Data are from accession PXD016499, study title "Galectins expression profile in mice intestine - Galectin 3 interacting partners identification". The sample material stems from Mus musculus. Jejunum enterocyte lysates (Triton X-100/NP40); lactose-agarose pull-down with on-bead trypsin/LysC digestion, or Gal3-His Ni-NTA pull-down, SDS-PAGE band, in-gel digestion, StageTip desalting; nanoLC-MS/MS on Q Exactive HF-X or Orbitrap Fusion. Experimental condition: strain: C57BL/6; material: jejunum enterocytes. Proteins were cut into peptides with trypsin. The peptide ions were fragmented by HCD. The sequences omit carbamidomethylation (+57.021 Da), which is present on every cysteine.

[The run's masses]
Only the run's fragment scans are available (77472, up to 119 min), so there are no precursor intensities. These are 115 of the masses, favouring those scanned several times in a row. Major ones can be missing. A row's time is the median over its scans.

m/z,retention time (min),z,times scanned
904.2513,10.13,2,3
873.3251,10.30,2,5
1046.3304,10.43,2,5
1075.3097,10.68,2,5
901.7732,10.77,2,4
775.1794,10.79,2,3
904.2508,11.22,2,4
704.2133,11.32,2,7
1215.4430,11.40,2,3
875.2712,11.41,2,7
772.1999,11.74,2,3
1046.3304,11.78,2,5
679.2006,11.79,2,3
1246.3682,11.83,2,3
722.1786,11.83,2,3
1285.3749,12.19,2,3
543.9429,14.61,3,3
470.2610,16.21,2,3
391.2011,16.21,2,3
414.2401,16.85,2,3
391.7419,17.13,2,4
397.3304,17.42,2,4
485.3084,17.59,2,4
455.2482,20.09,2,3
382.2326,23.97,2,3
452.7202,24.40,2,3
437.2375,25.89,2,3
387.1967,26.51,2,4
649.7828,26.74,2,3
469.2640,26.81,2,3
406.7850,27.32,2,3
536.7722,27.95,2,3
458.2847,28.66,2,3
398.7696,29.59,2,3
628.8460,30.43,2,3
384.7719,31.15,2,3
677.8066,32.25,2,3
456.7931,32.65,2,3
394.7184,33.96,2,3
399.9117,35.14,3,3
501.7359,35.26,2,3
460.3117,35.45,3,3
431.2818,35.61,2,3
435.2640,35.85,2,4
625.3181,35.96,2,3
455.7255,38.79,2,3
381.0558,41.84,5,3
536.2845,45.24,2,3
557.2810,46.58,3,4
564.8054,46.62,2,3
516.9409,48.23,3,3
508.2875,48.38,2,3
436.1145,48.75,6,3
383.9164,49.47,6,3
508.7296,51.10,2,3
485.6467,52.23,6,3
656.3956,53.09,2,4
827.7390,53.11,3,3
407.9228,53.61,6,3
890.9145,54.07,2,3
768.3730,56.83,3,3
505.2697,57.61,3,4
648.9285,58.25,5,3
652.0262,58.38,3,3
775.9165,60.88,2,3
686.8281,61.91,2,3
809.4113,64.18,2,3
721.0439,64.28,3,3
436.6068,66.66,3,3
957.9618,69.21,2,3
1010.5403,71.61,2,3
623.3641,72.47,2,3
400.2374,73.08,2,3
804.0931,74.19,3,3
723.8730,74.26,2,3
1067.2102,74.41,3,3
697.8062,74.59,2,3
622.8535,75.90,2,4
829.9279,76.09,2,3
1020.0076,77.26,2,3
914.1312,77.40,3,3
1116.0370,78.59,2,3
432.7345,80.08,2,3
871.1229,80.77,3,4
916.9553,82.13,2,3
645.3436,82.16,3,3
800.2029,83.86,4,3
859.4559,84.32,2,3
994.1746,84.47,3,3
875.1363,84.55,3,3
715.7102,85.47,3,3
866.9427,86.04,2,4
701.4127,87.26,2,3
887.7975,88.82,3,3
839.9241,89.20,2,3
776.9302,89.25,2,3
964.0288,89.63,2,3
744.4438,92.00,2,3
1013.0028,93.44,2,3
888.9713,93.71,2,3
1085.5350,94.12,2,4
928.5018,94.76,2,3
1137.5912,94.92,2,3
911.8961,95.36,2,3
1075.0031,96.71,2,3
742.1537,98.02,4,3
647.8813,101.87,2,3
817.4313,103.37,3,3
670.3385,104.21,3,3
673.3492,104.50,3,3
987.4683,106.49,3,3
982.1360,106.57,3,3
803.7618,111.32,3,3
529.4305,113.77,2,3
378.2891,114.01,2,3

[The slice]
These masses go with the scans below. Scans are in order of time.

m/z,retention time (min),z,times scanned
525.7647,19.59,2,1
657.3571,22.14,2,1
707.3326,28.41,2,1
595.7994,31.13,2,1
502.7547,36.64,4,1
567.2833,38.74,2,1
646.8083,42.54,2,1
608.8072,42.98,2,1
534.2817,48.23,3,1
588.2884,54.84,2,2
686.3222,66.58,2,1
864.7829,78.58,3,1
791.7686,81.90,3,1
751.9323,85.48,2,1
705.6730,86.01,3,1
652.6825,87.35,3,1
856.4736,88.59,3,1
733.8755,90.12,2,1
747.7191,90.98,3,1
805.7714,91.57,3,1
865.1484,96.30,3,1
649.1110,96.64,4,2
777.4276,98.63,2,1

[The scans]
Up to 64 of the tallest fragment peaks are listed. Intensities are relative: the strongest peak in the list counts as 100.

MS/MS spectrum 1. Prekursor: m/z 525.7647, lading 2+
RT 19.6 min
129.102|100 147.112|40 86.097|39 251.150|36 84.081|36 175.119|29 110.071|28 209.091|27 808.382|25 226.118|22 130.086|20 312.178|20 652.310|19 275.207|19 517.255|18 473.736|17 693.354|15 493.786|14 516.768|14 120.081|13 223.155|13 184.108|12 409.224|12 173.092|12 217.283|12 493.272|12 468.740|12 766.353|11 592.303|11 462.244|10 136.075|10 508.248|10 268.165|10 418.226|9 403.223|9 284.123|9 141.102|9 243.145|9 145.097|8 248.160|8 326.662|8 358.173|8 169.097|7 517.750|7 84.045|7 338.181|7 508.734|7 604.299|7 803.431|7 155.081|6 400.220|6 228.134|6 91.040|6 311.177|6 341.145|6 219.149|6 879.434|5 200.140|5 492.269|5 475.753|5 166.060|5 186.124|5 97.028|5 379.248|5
Ions assigned: 147.11 (y_1 +K) | 592.30 (y_6) | 693.35 (y_7 +T) | 808.38 (y_8 +D) | 468.74 (y_9²⁺ +K) | 243.15 (b_2 +NK) | 358.17 (b_3 +D) | 129.10 (y_1-H2O) | 130.09 (y_1-NH3) | 226.12 (b_2-NH3) | 341.15 (b_3-NH3) | 517.26 (parent-NH3²⁺) | 84.08 (immonium K-NH3) | 120.08 (immonium F)
Match: NKDTGPSGFK
Probability: 0.99
Other contenders: none found

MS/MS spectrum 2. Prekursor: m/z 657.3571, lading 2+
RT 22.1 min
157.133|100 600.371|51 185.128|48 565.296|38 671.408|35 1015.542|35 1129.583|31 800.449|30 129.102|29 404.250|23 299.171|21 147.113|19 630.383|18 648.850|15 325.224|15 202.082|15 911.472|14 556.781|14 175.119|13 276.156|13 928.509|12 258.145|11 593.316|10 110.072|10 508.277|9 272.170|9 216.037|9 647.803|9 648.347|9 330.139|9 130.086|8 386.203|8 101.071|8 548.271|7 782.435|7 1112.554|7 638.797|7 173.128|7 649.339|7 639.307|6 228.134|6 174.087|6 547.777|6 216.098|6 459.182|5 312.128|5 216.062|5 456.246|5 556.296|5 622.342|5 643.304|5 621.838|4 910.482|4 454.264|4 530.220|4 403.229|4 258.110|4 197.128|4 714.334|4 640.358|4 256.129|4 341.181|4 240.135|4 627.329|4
Ions assigned: 147.11 (y_1 +K) | 276.16 (y_2 +E) | 404.25 (y_3 +K) | 600.37 (y_5 +PV) | 671.41 (y_6 +A) | 800.45 (y_7 +E) | 928.51 (y_8 +Q) | 1015.54 (y_9 +S) | 508.28 (y_9²⁺) | 1129.58 (y_10 +N) | 565.30 (y_10²⁺) | 621.84 (y_11²⁺ +I) | 185.13 (b_2 +AI) | 299.17 (b_3 +N) | 386.20 (b_4 +S) | 643.30 (b_6 +QE) | 714.33 (b_7 +A) | 129.10 (y_1-H2O) | 130.09 (y_1-NH3) | 258.15 (y_2-H2O) | 782.44 (y_7-H2O) | 456.25 (y_8-NH3²⁺) | 1112.55 (y_10-NH3) | 556.78 (y_10-NH3²⁺) | 157.13 (a_2) | 648.35 (parent-H2O²⁺) | 174.09 (NS-CO internal) | 197.13 (PV internal) | 202.08 (NS internal) | 216.10 (SQ internal) | 228.13 (IN internal) | 258.11 (QE internal) | 312.13 (NSQ-H2O internal) | 325.22 (PVK internal) | 330.14 (NSQ internal) | 454.26 (PVKE internal) | 459.18 (NSQE internal) | 101.07 (immonium Q) | 622.34 (y_11²⁺ 13C)
Match: AINSQEAPVKEK
Probability: 0.99
Other contenders: none found

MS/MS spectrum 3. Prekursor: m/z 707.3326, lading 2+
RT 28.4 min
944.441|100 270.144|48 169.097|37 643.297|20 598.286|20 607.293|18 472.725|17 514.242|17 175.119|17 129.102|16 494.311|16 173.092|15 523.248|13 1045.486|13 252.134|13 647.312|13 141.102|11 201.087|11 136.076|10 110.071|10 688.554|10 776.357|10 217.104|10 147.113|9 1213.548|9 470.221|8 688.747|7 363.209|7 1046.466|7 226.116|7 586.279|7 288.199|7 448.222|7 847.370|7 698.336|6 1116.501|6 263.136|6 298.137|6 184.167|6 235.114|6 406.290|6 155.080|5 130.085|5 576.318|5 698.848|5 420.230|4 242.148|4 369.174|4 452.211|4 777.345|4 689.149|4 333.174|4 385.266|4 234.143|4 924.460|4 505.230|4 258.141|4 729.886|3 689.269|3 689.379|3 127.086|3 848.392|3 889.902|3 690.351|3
Ions assigned: 175.12 (y_1 +R) | 505.23 (y_4 +QSD) | 647.31 (y_6 +AA) | 776.36 (y_7 +E) | 944.44 (y_9 +PA) | 472.73 (y_9²⁺) | 1045.49 (y_10 +T) | 523.25 (y_10²⁺) | 607.29 (y_12²⁺ +PA) | 201.09 (b_2 +AE) | 298.14 (b_3 +P) | 369.17 (b_4 +A) | 470.22 (b_5 +T) | 514.24 (y_10-H2O²⁺) | 598.29 (y_12-H2O²⁺) | 452.21 (b_5-H2O) | 173.09 (a_2) | 270.14 (a_3) | 698.34 (parent-H2O²⁺) | 141.10 (PA-CO internal) | 169.10 (PA internal)
Match: AEPATPAEAAQSDR
Probability: 0.99
Other contenders: none found

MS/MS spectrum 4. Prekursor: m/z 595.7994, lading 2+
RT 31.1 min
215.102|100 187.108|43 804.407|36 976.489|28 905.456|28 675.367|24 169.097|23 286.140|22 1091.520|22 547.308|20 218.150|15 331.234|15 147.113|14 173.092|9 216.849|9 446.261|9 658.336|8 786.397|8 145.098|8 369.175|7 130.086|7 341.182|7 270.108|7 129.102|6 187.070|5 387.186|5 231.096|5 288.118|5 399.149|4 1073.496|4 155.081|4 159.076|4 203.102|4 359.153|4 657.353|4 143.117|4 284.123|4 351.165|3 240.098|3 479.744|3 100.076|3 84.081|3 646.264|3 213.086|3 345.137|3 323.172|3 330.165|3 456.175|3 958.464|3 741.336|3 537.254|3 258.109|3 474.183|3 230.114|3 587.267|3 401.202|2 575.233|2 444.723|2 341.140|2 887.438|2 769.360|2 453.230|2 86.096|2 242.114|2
Ions assigned: 147.11 (y_1 +K) | 218.15 (y_2 +A) | 331.23 (y_3 +L) | 446.26 (y_4 +D) | 547.31 (y_5 +T) | 675.37 (y_6 +Q) | 804.41 (y_7 +E) | 905.46 (y_8 +T) | 453.23 (y_8²⁺) | 976.49 (y_9 +A) | 1091.52 (y_10 +D) | 215.10 (b_2 +VD) | 286.14 (b_3 +A) | 387.19 (b_4 +T) | 129.10 (y_1-H2O) | 130.09 (y_1-NH3) | 657.35 (y_6-H2O) | 658.34 (y_6-NH3) | 786.40 (y_7-H2O) | 887.44 (y_8-H2O) | 444.72 (y_8-NH3²⁺) | 479.74 (y_9-H2O²⁺) | 537.25 (y_10-H2O²⁺) | 369.18 (b_4-H2O) | 187.11 (a_2) | 145.10 (AT-CO internal) | 155.08 (AT-H2O internal) | 159.08 (DA-CO internal) | 173.09 (AT internal) | 187.07 (DA internal) | 203.10 (TE-CO internal) | 213.09 (TE-H2O internal) | 230.11 (QT internal) | 231.10 (TE internal) | 240.10 (EQ-H2O internal) | 258.11 (EQ internal) | 270.11 (DAT-H2O internal) | 288.12 (DAT internal) | 330.17 (TDL internal) | 345.14 (QTD internal) | 359.15 (TEQ internal) | 401.20 (TDLA internal) | 474.18 (EQTD internal) | 84.08 (immonium K-NH3) | 86.10 (immonium L/I)
Match: VDATEQTDLAK
Probability: 0.99
Other contenders: none found

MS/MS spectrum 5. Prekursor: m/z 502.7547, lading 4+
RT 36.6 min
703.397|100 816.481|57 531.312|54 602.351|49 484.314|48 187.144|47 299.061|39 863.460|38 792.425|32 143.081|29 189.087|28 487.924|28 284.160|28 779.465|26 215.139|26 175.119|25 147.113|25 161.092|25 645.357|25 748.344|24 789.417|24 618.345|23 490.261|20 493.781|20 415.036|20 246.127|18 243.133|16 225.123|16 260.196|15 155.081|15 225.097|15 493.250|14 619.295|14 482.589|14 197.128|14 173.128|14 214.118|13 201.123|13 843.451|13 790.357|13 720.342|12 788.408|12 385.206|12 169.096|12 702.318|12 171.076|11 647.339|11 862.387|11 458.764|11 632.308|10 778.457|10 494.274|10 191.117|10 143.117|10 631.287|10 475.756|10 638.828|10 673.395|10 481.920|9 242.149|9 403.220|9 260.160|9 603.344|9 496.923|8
Ions assigned: nothing assigned
Match: not identified

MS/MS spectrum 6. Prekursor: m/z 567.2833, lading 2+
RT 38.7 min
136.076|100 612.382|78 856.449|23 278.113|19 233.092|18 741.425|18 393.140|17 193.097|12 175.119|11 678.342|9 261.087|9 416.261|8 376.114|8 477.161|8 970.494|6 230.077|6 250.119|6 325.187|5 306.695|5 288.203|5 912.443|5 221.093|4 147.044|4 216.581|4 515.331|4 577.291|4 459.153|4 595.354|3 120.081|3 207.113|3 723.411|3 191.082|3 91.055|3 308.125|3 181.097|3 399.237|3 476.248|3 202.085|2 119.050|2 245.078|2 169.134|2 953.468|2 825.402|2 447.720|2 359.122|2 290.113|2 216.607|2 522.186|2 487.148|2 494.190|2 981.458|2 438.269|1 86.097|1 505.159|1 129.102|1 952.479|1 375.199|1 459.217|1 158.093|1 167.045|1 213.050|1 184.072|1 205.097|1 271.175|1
Ions assigned: 175.12 (y_1 +R) | 288.20 (y_2 +I) | 416.26 (y_3 +Q) | 515.33 (y_4 +V) | 612.38 (y_5 +P) | 306.70 (y_5²⁺) | 741.43 (y_6 +E) | 856.45 (y_7 +D) | 970.49 (y_8 +N) | 278.11 (b_2 +YN) | 393.14 (b_3 +D) | 522.19 (b_4 +E) | 158.09 (y_1-NH3) | 271.18 (y_2-NH3) | 399.24 (y_3-NH3) | 595.35 (y_5-NH3) | 723.41 (y_6-H2O) | 952.48 (y_8-H2O) | 953.47 (y_8-NH3) | 261.09 (b_2-NH3) | 376.11 (b_3-NH3) | 505.16 (b_4-NH3) | 250.12 (a_2) | 494.19 (a_4) | 230.08 (ND internal) | 245.08 (DE internal) | 325.19 (PVQ internal) | 359.12 (NDE internal) | 438.27 (PVQI internal) | 86.10 (immonium L/I) | 136.08 (immonium Y)
Match: YNDEPVQIR
Probability: 0.99
Other contenders: none found
Apparently also in the isolation window: GYSFTTTAER, charge 2, m/z 566.77; its peaks: 221.09 (b_2) | 308.13 (b_3) | 375.20 (y_3) | 476.25 (y_4) | 577.29 (y_5) | 678.34 (y_6) | 912.44 (y_8)

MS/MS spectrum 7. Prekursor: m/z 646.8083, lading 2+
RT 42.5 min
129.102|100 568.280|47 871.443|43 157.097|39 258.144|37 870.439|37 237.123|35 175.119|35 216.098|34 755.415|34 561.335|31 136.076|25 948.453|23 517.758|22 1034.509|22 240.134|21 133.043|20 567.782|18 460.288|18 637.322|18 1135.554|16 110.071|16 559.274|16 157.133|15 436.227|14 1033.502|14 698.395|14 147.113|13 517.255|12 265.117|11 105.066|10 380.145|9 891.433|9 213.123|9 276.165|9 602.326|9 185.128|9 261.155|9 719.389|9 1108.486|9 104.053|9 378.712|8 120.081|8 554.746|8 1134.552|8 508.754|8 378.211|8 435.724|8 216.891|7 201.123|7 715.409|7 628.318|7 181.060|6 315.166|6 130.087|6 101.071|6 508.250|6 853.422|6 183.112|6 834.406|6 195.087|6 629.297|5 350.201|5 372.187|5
Ions assigned: 175.12 (y_1 +R) | 719.39 (y_6) | 834.41 (y_7 +D) | 891.43 (y_8 +G) | 948.45 (y_9 +G) | 1108.49 (y_10 +C) | 554.75 (y_10²⁺) | 185.13 (b_2 +AL) | 157.13 (a_2) | 133.04 (immonium C(cam))
Match: ALCGGDCATVLR
Probability: 0.90
Other contenders: none found

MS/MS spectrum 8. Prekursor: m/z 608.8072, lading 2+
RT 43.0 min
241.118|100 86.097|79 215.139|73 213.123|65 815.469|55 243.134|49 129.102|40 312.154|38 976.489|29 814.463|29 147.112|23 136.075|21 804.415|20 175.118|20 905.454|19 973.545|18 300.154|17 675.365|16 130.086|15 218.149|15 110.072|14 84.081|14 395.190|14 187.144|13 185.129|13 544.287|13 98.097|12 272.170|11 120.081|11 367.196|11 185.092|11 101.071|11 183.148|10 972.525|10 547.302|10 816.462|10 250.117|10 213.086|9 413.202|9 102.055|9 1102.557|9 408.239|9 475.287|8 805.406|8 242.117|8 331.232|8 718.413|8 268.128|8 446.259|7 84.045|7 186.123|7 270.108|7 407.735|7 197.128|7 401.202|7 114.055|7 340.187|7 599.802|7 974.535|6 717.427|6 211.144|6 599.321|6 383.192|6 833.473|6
Relative to scan 4, the neutral mass is about 26.02 Da heavier. Shared peaks include scan 4's y_1, y_2, y_3, y_4, y_5, y_6, y_8 and y_9. Moved by the same mass: scan 4's b_2 to 241.12, b_3 to 312.15, b_4 to 413.20.
Ions assigned: 147.11 (y_1 +K) | 218.15 (y_2 +A) | 331.23 (y_3 +L) | 446.26 (y_4 +D) | 547.30 (y_5 +T) | 675.37 (y_6 +Q) | 905.45 (y_8 +TE) | 976.49 (y_9 +A) | 241.12 (b_2 +[Delta:H(2)C(2)]-VD) | 312.15 (b_3 +A) | 413.20 (b_4 +T) | 129.10 (y_1-H2O) | 130.09 (y_1-NH3) | 395.19 (b_4-H2O) | 98.10 (a_1) | 213.12 (a_2) | 599.80 (parent-H2O²⁺) | 185.13 (LA internal) | 300.15 (DLA internal) | 401.20 (TDLA internal) | 84.05 (immonium E-H2O) | 84.08 (immonium K-NH3) | 86.10 (immonium L/I) | 101.07 (immonium Q) | 102.06 (immonium E)
Match: [Delta:H(2)C(2)]-VDATEQTDLAK
Probability: 0.85
Other contenders: none found

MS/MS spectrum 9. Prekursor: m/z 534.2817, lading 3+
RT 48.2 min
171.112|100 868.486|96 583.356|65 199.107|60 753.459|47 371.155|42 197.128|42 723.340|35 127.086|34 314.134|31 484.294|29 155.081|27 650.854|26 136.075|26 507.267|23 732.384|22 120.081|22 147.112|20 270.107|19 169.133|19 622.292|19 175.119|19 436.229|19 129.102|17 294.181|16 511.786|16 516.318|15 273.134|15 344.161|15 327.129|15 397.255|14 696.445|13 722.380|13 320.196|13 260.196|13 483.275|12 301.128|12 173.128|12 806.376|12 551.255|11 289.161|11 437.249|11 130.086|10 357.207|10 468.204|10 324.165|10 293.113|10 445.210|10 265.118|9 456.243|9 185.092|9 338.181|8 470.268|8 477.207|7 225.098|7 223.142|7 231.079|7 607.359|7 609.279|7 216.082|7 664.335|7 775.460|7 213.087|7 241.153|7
Ions assigned: 175.12 (y_1 +R) | 357.21 (y_6²⁺) | 650.85 (y_11²⁺) | 732.38 (y_12²⁺ +Y) | 301.13 (b_2 +HY) | 273.13 (b_4²⁺ +MI) | 136.08 (immonium Y)
Match: HYMITLEVPARDR
Probability: 0.90
Other contenders: none found

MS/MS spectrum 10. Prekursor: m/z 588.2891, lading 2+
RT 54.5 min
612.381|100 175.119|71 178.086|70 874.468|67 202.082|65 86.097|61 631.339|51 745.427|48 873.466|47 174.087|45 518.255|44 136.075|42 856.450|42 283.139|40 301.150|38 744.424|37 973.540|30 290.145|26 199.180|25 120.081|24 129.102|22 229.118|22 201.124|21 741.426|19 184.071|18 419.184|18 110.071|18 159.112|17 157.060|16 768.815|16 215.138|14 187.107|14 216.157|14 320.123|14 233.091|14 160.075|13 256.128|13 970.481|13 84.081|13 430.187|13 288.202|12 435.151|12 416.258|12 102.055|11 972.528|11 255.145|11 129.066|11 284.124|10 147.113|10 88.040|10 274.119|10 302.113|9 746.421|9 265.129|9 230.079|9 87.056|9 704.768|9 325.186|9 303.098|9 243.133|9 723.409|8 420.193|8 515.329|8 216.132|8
Against scan 6, the neutral mass is about 42.01 Da heavier. Recurring here: that scan's y_1, y_2, y_3, y_4, y_5, y_6 and y_7. Shifted by that mass: that scan's b_2 to 320.12, b_3 to 435.15.
Ions assigned: 175.12 (y_1 +R) | 288.20 (y_2 +I) | 416.26 (y_3 +Q) | 515.33 (y_4 +V) | 612.38 (y_5 +P) | 741.43 (y_6 +E) | 856.45 (y_7 +D) | 320.12 (b_2 +[Acetyl]-YN) | 435.15 (b_3 +D) | 723.41 (y_6-H2O) | 302.11 (b_2-H2O) | 303.10 (b_2-NH3) | 178.09 (a_1) | 325.19 (PVQ internal) | 86.10 (immonium L/I) | 87.06 (immonium N) | 88.04 (immonium D) | 102.06 (immonium E) | 136.08 (immonium Y)
Match: [Acetyl]-YNDEPVQIR
Probability: 0.85
Other contenders: none found

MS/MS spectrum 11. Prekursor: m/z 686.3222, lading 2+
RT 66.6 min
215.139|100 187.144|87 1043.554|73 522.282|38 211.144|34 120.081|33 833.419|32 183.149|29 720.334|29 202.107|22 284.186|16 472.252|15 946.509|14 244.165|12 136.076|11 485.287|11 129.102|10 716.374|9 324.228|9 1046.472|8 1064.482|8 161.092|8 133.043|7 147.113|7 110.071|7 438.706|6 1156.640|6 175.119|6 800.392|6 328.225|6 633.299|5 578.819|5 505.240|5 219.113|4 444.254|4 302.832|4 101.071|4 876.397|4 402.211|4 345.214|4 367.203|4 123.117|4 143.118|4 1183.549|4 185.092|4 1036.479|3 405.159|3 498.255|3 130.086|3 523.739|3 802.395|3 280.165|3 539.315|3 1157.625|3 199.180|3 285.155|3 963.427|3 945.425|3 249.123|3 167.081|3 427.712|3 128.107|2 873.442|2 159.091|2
Ions assigned: 161.09 (y_2 +AA) | 472.25 (b_4) | 716.37 (b_6 +PF) | 876.40 (b_7 +C) | 438.71 (b_7²⁺) | 963.43 (b_8 +S) | 1064.48 (b_9 +T) | 945.43 (b_8-H2O) | 1046.47 (b_9-H2O) | 523.74 (b_9-H2O²⁺) | 444.25 (a_4) | 120.08 (immonium F) | 133.04 (immonium C(cam))
Match: DRTVPFCSTFAA
Probability: 0.90
Other contenders: none found

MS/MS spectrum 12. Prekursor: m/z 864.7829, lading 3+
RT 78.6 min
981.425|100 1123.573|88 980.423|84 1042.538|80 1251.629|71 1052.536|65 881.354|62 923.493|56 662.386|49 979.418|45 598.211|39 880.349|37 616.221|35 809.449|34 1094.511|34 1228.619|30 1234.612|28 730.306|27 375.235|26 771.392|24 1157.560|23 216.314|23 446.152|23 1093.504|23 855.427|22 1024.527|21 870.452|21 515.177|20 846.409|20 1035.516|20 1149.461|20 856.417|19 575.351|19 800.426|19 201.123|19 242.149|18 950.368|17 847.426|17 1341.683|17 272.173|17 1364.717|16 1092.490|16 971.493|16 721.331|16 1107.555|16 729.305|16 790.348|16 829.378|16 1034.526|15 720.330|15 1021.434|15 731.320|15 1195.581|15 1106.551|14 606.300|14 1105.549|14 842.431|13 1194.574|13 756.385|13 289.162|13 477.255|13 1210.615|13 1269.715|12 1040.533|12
Ions assigned: 375.24 (y_3 +TVR) | 575.35 (y_5 +TV) | 662.39 (y_6 +S) | 809.45 (y_7 +F) | 923.49 (y_8 +N) | 1052.54 (y_9 +E) | 1123.57 (y_10 +A) | 1251.63 (y_11 +Q) | 1364.72 (y_12 +L) | 201.12 (b_2 +LS) | 771.39 (b_7) | 870.45 (b_8 +V) | 971.49 (b_9 +T) | 1042.54 (b_10 +A) | 1228.62 (b_11 +W) | 1034.53 (y_9-H2O) | 1035.52 (y_9-NH3) | 1106.55 (y_10-NH3) | 1234.61 (y_11-NH3) | 477.26 (b_9-H2O²⁺) | 1024.53 (b_10-H2O) | 1210.62 (b_11-H2O) | 606.30 (b_11-NH3²⁺) | 242.15 (LQ internal) | 1107.56 (y_10-NH3 13C)
Match: LSSKPEEVTAWLQAENFSTVTVR
Probability: 0.99
Other contenders: none found

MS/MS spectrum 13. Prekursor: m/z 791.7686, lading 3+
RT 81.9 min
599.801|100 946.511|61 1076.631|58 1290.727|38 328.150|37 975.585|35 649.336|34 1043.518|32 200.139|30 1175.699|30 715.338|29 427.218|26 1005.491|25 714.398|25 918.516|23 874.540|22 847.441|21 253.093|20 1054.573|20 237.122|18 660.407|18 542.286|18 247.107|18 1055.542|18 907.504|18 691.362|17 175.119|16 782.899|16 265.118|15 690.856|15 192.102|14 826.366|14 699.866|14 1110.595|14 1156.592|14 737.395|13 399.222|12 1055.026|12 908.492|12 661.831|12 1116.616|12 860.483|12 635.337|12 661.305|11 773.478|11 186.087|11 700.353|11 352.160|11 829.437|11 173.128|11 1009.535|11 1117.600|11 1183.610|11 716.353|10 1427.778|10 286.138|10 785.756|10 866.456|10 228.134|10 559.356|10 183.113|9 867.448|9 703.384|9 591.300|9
Ions assigned: 175.12 (y_1 +R) | 559.36 (y_5) | 660.41 (y_6 +T) | 874.54 (y_8 +TL) | 975.59 (y_9 +T) | 1076.63 (y_10 +T) | 1175.70 (y_11 +V) | 1290.73 (y_12 +D) | 1427.78 (y_13 +H) | 714.40 (y_13²⁺) | 847.44 (b_8) | 946.51 (b_9 +V) | 542.29 (b_10²⁺ +H) | 599.80 (b_11²⁺ +D) | 649.34 (b_12²⁺ +V) | 699.87 (b_13²⁺ +T) | 829.44 (b_8-H2O) | 690.86 (b_13-H2O²⁺) | 918.52 (a_9) | 785.76 (parent-H2O³⁺) | 186.09 (AGG internal) | 228.13 (GGL internal) | 253.09 (HD internal) | 352.16 (VHD internal) | 691.36 (b_13-H2O²⁺ 13C)
Match: RYQAGGLTVHDVTTTLTSLLAR
Probability: 0.99
Other contenders: none found

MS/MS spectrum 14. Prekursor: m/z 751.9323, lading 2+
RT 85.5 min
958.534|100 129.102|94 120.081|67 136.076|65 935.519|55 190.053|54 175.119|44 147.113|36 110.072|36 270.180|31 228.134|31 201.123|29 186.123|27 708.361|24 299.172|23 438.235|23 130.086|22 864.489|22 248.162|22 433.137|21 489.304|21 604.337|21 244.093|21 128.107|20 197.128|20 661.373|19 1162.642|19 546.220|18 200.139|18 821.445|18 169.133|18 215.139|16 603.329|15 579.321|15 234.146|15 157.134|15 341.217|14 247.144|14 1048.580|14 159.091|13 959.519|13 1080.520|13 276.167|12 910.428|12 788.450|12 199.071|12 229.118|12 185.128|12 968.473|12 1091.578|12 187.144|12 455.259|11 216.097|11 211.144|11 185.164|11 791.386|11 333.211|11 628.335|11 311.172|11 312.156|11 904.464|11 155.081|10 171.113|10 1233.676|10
Ions assigned: 147.11 (y_1 +K) | 234.15 (y_2 +S) | 333.21 (y_3 +V) | 489.30 (y_5 +GV) | 604.34 (y_6 +D) | 864.49 (y_8 +LF) | 935.52 (y_9 +A) | 1162.64 (y_11 +NI) | 1233.68 (y_12 +A) | 270.18 (b_3 +GVI) | 341.22 (b_4 +A) | 455.26 (b_5 +N) | 130.09 (y_1-NH3) | 438.24 (b_5-NH3) | 129.10 (a_2) | 299.17 (IAN internal) | 120.08 (immonium F)
Match: GVIANIALFDGVVSK
Probability: 0.99
Other contenders: none found

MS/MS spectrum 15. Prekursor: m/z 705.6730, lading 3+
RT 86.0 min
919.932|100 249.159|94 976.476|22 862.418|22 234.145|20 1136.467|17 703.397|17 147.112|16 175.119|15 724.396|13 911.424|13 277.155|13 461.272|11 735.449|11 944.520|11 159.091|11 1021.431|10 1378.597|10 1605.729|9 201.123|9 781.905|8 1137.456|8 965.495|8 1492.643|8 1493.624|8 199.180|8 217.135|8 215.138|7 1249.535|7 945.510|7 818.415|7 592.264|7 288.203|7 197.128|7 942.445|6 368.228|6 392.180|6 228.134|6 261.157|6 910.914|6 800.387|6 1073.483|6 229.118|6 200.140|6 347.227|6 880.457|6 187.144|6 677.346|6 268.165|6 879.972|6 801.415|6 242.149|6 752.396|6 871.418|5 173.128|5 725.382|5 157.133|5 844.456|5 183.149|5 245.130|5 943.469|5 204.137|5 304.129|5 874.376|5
Ions assigned: 147.11 (y_1 +K) | 234.15 (y_2 +S) | 347.23 (y_3 +L) | 461.27 (y_4 +N) | 703.40 (y_6 +LE) | 818.42 (y_7 +D) | 965.50 (y_8 +F) | 862.42 (y_14²⁺) | 919.93 (y_15²⁺ +D) | 976.48 (y_16²⁺ +I) | 277.16 (b_2 +YI) | 392.18 (b_3 +D) | 911.42 (y_15-NH3²⁺) | 249.16 (a_2) | 173.13 (LS-CO internal) | 200.14 (NL-CO internal) | 201.12 (LS internal) | 228.13 (NL internal) | 229.12 (ID internal)
Match: YIDCDLN[Deamidated]RVFDLENLSK
Probability: 0.70
Other contenders: none found

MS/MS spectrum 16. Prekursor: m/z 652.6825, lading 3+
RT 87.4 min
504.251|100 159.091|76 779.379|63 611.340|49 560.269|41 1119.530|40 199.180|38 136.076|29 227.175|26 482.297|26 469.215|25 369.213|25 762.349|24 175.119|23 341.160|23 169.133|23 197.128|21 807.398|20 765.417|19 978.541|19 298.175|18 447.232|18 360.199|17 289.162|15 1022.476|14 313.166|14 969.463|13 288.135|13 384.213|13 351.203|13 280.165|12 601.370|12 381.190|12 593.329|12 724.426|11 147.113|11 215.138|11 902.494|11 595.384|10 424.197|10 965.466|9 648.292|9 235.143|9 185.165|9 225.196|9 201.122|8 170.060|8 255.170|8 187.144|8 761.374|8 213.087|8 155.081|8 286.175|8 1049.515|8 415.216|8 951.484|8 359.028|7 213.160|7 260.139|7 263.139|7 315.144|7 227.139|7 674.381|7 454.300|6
Ions assigned: 175.12 (y_1 +R) | 289.16 (y_3 +GG) | 360.20 (y_4 +A) | 447.23 (y_5 +S) | 504.25 (y_6 +G) | 779.38 (y_8 +QF) | 965.47 (y_9 +W) | 1022.48 (y_10 +G) | 1119.53 (y_11 +P) | 560.27 (y_11²⁺) | 227.18 (b_2 +LL) | 595.38 (b_6) | 761.37 (y_8-H2O) | 762.35 (y_8-NH3) | 381.19 (y_8-H2O²⁺) | 199.18 (a_2) | 155.08 (PG internal) | 169.13 (PV-CO internal) | 197.13 (PV internal) | 201.12 (VT internal) | 280.17 (PVT-H2O internal) | 286.18 (TAL internal) | 298.18 (PVT internal) | 315.14 (WQ internal) | 341.16 (PGW internal) | 369.21 (PVTA internal) | 415.22 (TALE internal) | 469.22 (PGWQ internal) | 482.30 (PVTAL internal) | 611.34 (PVTALE internal) | 159.09 (immonium W)
Match: LLPVTALEPGWQFGSAGGR
Probability: 0.99
Other contenders: none found

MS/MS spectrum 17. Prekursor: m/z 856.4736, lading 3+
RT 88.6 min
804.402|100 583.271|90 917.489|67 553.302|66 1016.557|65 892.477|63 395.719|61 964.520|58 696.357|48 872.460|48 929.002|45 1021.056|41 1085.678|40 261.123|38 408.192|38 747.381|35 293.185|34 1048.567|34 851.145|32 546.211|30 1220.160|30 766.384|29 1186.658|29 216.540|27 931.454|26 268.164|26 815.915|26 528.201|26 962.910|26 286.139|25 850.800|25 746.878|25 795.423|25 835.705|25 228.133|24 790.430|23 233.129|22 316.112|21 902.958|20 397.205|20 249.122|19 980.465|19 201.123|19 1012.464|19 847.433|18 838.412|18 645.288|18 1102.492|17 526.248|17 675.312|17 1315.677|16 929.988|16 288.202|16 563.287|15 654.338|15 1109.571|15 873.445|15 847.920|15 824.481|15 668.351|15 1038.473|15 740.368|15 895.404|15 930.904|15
Ions assigned: 563.29 (y_5) | 790.43 (y_7 +AR) | 395.72 (y_7²⁺) | 766.38 (y_15²⁺) | 815.92 (y_16²⁺ +V) | 872.46 (y_17²⁺ +I) | 929.00 (y_18²⁺ +I) | 964.52 (y_19²⁺ +A) | 1021.06 (y_20²⁺ +L) | 1220.16 (y_25²⁺) | 850.80 (parent-NH3³⁺)
Match: KGGGNLLAIIVGGAQEALDARPGAYR
Probability: 0.90
Other contenders: none found

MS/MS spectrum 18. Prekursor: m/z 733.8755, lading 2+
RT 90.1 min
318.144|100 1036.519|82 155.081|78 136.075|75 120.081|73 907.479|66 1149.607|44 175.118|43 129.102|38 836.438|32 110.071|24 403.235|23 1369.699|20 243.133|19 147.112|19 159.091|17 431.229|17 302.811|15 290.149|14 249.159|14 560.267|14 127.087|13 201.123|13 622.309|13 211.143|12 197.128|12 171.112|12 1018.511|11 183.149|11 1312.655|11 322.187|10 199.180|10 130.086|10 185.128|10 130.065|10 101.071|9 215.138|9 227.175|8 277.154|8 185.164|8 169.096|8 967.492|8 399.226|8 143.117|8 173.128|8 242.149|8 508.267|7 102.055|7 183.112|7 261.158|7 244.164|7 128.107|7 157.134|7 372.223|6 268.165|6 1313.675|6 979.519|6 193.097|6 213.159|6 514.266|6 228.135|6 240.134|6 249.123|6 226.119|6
Ions assigned: 175.12 (y_1 +R) | 322.19 (y_2 +F) | 508.27 (y_3 +W) | 622.31 (y_4 +N) | 836.44 (y_6 +TL) | 907.48 (y_7 +A) | 1036.52 (y_8 +E) | 1149.61 (y_9 +L) | 1312.66 (y_10 +Y) | 1369.70 (y_11 +G) | 155.08 (b_2 +PG) | 318.14 (b_3 +Y) | 431.23 (b_4 +L) | 560.27 (b_5 +E) | 1018.51 (y_8-H2O) | 127.09 (a_2) | 290.15 (a_3) | 403.24 (a_4) | 197.13 (TL-H2O internal) | 215.14 (TL internal) | 228.14 (LN internal) | 243.13 (LE internal) | 249.16 (YL-CO internal) | 277.15 (YL internal) | 102.06 (immonium E) | 120.08 (immonium F) | 136.08 (immonium Y) | 159.09 (immonium W)
Match: PGYLEATLNWFR
Probability: 0.99
Other contenders: none found

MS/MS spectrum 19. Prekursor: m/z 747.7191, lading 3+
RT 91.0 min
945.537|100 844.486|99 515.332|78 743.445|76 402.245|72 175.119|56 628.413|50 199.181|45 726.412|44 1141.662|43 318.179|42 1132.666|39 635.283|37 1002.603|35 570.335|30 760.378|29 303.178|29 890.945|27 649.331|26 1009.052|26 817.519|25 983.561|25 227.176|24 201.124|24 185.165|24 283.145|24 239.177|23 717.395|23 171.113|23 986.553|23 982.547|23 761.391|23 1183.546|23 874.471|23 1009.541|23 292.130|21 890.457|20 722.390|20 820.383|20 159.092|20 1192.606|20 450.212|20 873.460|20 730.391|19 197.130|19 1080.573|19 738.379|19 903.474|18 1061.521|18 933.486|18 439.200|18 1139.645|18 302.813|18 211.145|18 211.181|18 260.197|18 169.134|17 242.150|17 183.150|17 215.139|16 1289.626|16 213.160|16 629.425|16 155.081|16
Ions assigned: 175.12 (y_1 +R) | 303.18 (y_2 +Q) | 402.25 (y_3 +V) | 515.33 (y_4 +I) | 628.41 (y_5 +L) | 743.45 (y_6 +D) | 844.49 (y_7 +T) | 945.54 (y_8 +T) | 760.38 (y_14²⁺) | 171.11 (b_2 +GI) | 318.18 (b_3 +F) | 722.39 (b_6 +YQI) | 1183.55 (b_11) | 726.41 (y_6-NH3) | 820.38 (b_7-NH3) | 185.17 (IV-CO internal) | 197.13 (LT-H2O internal) | 199.18 (LI-CO internal) | 213.16 (IV internal) | 215.14 (LT internal) | 227.18 (LI internal) | 242.15 (QI internal) | 292.13 (YQ internal) | 439.20 (FYQ internal)
Match: GIFYQIDSGSDLTTDLIVQR
Probability: 0.99
Other contenders: none found

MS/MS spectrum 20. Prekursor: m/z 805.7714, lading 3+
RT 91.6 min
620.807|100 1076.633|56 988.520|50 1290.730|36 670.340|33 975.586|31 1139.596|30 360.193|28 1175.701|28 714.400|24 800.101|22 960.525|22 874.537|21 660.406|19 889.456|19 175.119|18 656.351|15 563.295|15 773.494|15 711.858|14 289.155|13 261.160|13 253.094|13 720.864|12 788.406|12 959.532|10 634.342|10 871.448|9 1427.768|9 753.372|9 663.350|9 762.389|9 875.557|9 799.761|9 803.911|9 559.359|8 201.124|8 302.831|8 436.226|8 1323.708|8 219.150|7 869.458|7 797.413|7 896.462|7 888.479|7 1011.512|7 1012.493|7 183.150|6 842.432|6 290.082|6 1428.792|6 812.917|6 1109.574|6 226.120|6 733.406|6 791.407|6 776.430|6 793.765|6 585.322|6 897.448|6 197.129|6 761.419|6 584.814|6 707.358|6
Against scan 13, this peptide measures about 42.01 Da heavier. Shared peaks include that scan's y_5, y_6, y_8, y_9, y_10, y_11, y_12 and y_13²⁺. Moved by the same mass, divided by the ion's charge: scan 13's b_8 to 889.46, b_9 to 988.52, b_10²⁺ to 563.30, b_11²⁺ to 620.81, b_12²⁺ to 670.34.
Ions assigned: 175.12 (y_1 +R) | 559.36 (y_5) | 660.41 (y_6 +T) | 773.49 (y_7 +L) | 874.54 (y_8 +T) | 975.59 (y_9 +T) | 1076.63 (y_10 +T) | 1175.70 (y_11 +V) | 1290.73 (y_12 +D) | 714.40 (y_13²⁺ +H) | 788.41 (b_7) | 889.46 (b_8 +T) | 988.52 (b_9 +V) | 563.30 (b_10²⁺ +H) | 620.81 (b_11²⁺ +D) | 670.34 (b_12²⁺ +V) | 720.86 (b_13²⁺ +T) | 871.45 (b_8-H2O) | 436.23 (b_8-H2O²⁺) | 711.86 (b_13-H2O²⁺) | 762.39 (b_14-H2O²⁺) | 812.92 (b_15-H2O²⁺) | 869.46 (b_16-H2O²⁺) | 960.53 (a_9) | 799.76 (parent-H2O³⁺) | 800.10 (parent-NH3³⁺) | 201.12 (TV internal) | 253.09 (HD internal)
Match: [Acetyl]-RYQAGGLTVHDVTTTLTSLLAR
Probability: 0.70
Other contenders: none found

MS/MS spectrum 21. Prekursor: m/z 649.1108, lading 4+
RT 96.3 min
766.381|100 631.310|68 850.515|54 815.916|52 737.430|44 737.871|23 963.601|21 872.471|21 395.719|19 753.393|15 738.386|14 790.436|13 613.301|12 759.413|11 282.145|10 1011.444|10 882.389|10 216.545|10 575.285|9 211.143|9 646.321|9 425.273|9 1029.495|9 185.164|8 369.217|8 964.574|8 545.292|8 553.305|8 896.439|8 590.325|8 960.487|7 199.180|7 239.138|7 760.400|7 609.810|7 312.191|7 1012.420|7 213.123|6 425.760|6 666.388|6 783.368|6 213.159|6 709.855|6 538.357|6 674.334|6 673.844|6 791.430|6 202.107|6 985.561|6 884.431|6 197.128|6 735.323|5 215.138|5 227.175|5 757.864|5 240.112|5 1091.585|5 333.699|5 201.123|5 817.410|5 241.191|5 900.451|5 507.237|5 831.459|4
Ions assigned: nothing assigned
Match: not identified

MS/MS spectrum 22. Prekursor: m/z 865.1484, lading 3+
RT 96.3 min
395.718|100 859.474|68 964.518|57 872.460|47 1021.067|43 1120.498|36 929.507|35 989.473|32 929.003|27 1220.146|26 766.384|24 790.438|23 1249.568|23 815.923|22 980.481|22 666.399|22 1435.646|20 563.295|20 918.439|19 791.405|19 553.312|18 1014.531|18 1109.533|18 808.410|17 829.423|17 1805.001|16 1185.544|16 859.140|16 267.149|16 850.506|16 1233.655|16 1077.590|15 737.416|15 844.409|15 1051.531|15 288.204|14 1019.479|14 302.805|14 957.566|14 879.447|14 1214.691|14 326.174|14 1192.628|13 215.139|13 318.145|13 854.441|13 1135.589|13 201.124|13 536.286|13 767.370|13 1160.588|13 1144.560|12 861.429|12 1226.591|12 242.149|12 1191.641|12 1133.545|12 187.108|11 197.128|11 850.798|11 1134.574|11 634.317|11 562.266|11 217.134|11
Ions assigned: nothing assigned
Match: unidentified

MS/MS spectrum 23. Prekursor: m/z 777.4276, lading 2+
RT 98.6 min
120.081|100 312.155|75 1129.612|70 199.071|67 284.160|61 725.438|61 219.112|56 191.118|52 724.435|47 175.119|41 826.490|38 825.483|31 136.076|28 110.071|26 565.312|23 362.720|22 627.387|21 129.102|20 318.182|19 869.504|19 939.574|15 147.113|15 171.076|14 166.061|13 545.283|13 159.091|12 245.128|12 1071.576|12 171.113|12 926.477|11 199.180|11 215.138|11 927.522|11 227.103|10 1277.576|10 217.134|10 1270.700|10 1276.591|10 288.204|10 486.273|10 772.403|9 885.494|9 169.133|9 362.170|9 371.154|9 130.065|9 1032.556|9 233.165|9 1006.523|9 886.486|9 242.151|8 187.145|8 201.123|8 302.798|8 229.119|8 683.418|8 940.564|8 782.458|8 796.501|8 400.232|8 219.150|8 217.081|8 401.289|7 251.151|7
Ions assigned: 147.11 (y_1 +K) | 545.28 (y_5) | 772.40 (y_7 +QV) | 885.49 (y_8 +L) | 1032.56 (y_9 +F) | 1129.61 (y_10 +P) | 565.31 (y_10²⁺) | 199.07 (b_2 +[Delta:H(2)C(2)]-DG) | 312.16 (b_3 +I) | 129.10 (y_1-H2O) | 171.08 (a_2) | 284.16 (a_3) | 486.27 (PFLQ internal) | 110.07 (immonium H) | 120.08 (immonium F)
Match: [Delta:H(2)C(2)]-DGIIPFLQVFGHGK
Probability: 0.75
Other contenders: none found

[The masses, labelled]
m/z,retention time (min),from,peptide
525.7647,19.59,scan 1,NKDTGPSGFK
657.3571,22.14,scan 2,AINSQEAPVKEK
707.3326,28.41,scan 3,AEPATPAEAAQSDR
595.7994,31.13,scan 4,VDATEQTDLAK
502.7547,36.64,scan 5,unlabelled
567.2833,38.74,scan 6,YNDEPVQIR
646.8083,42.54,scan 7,ALCGGDCATVLR
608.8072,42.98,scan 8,[Delta:H(2)C(2)]-VDATEQTDLAK
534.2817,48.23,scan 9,HYMITLEVPARDR
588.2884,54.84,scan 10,[Acetyl]-YNDEPVQIR
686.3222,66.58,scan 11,DRTVPFCSTFAA
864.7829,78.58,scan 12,LSSKPEEVTAWLQAENFSTVTVR
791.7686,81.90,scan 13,RYQAGGLTVHDVTTTLTSLLAR
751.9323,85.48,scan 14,GVIANIALFDGVVSK
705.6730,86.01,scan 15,YIDCDLN[Deamidated]RVFDLENLSK (uncertain)
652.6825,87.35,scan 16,LLPVTALEPGWQFGSAGGR
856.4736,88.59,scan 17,KGGGNLLAIIVGGAQEALDARPGAYR
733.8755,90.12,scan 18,PGYLEATLNWFR
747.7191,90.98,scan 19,GIFYQIDSGSDLTTDLIVQR
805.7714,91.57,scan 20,[Acetyl]-RYQAGGLTVHDVTTTLTSLLAR (uncertain)
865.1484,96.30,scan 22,unlabelled
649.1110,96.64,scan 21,unlabelled
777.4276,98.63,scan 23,[Delta:H(2)C(2)]-DGIIPFLQVFGHGK (uncertain)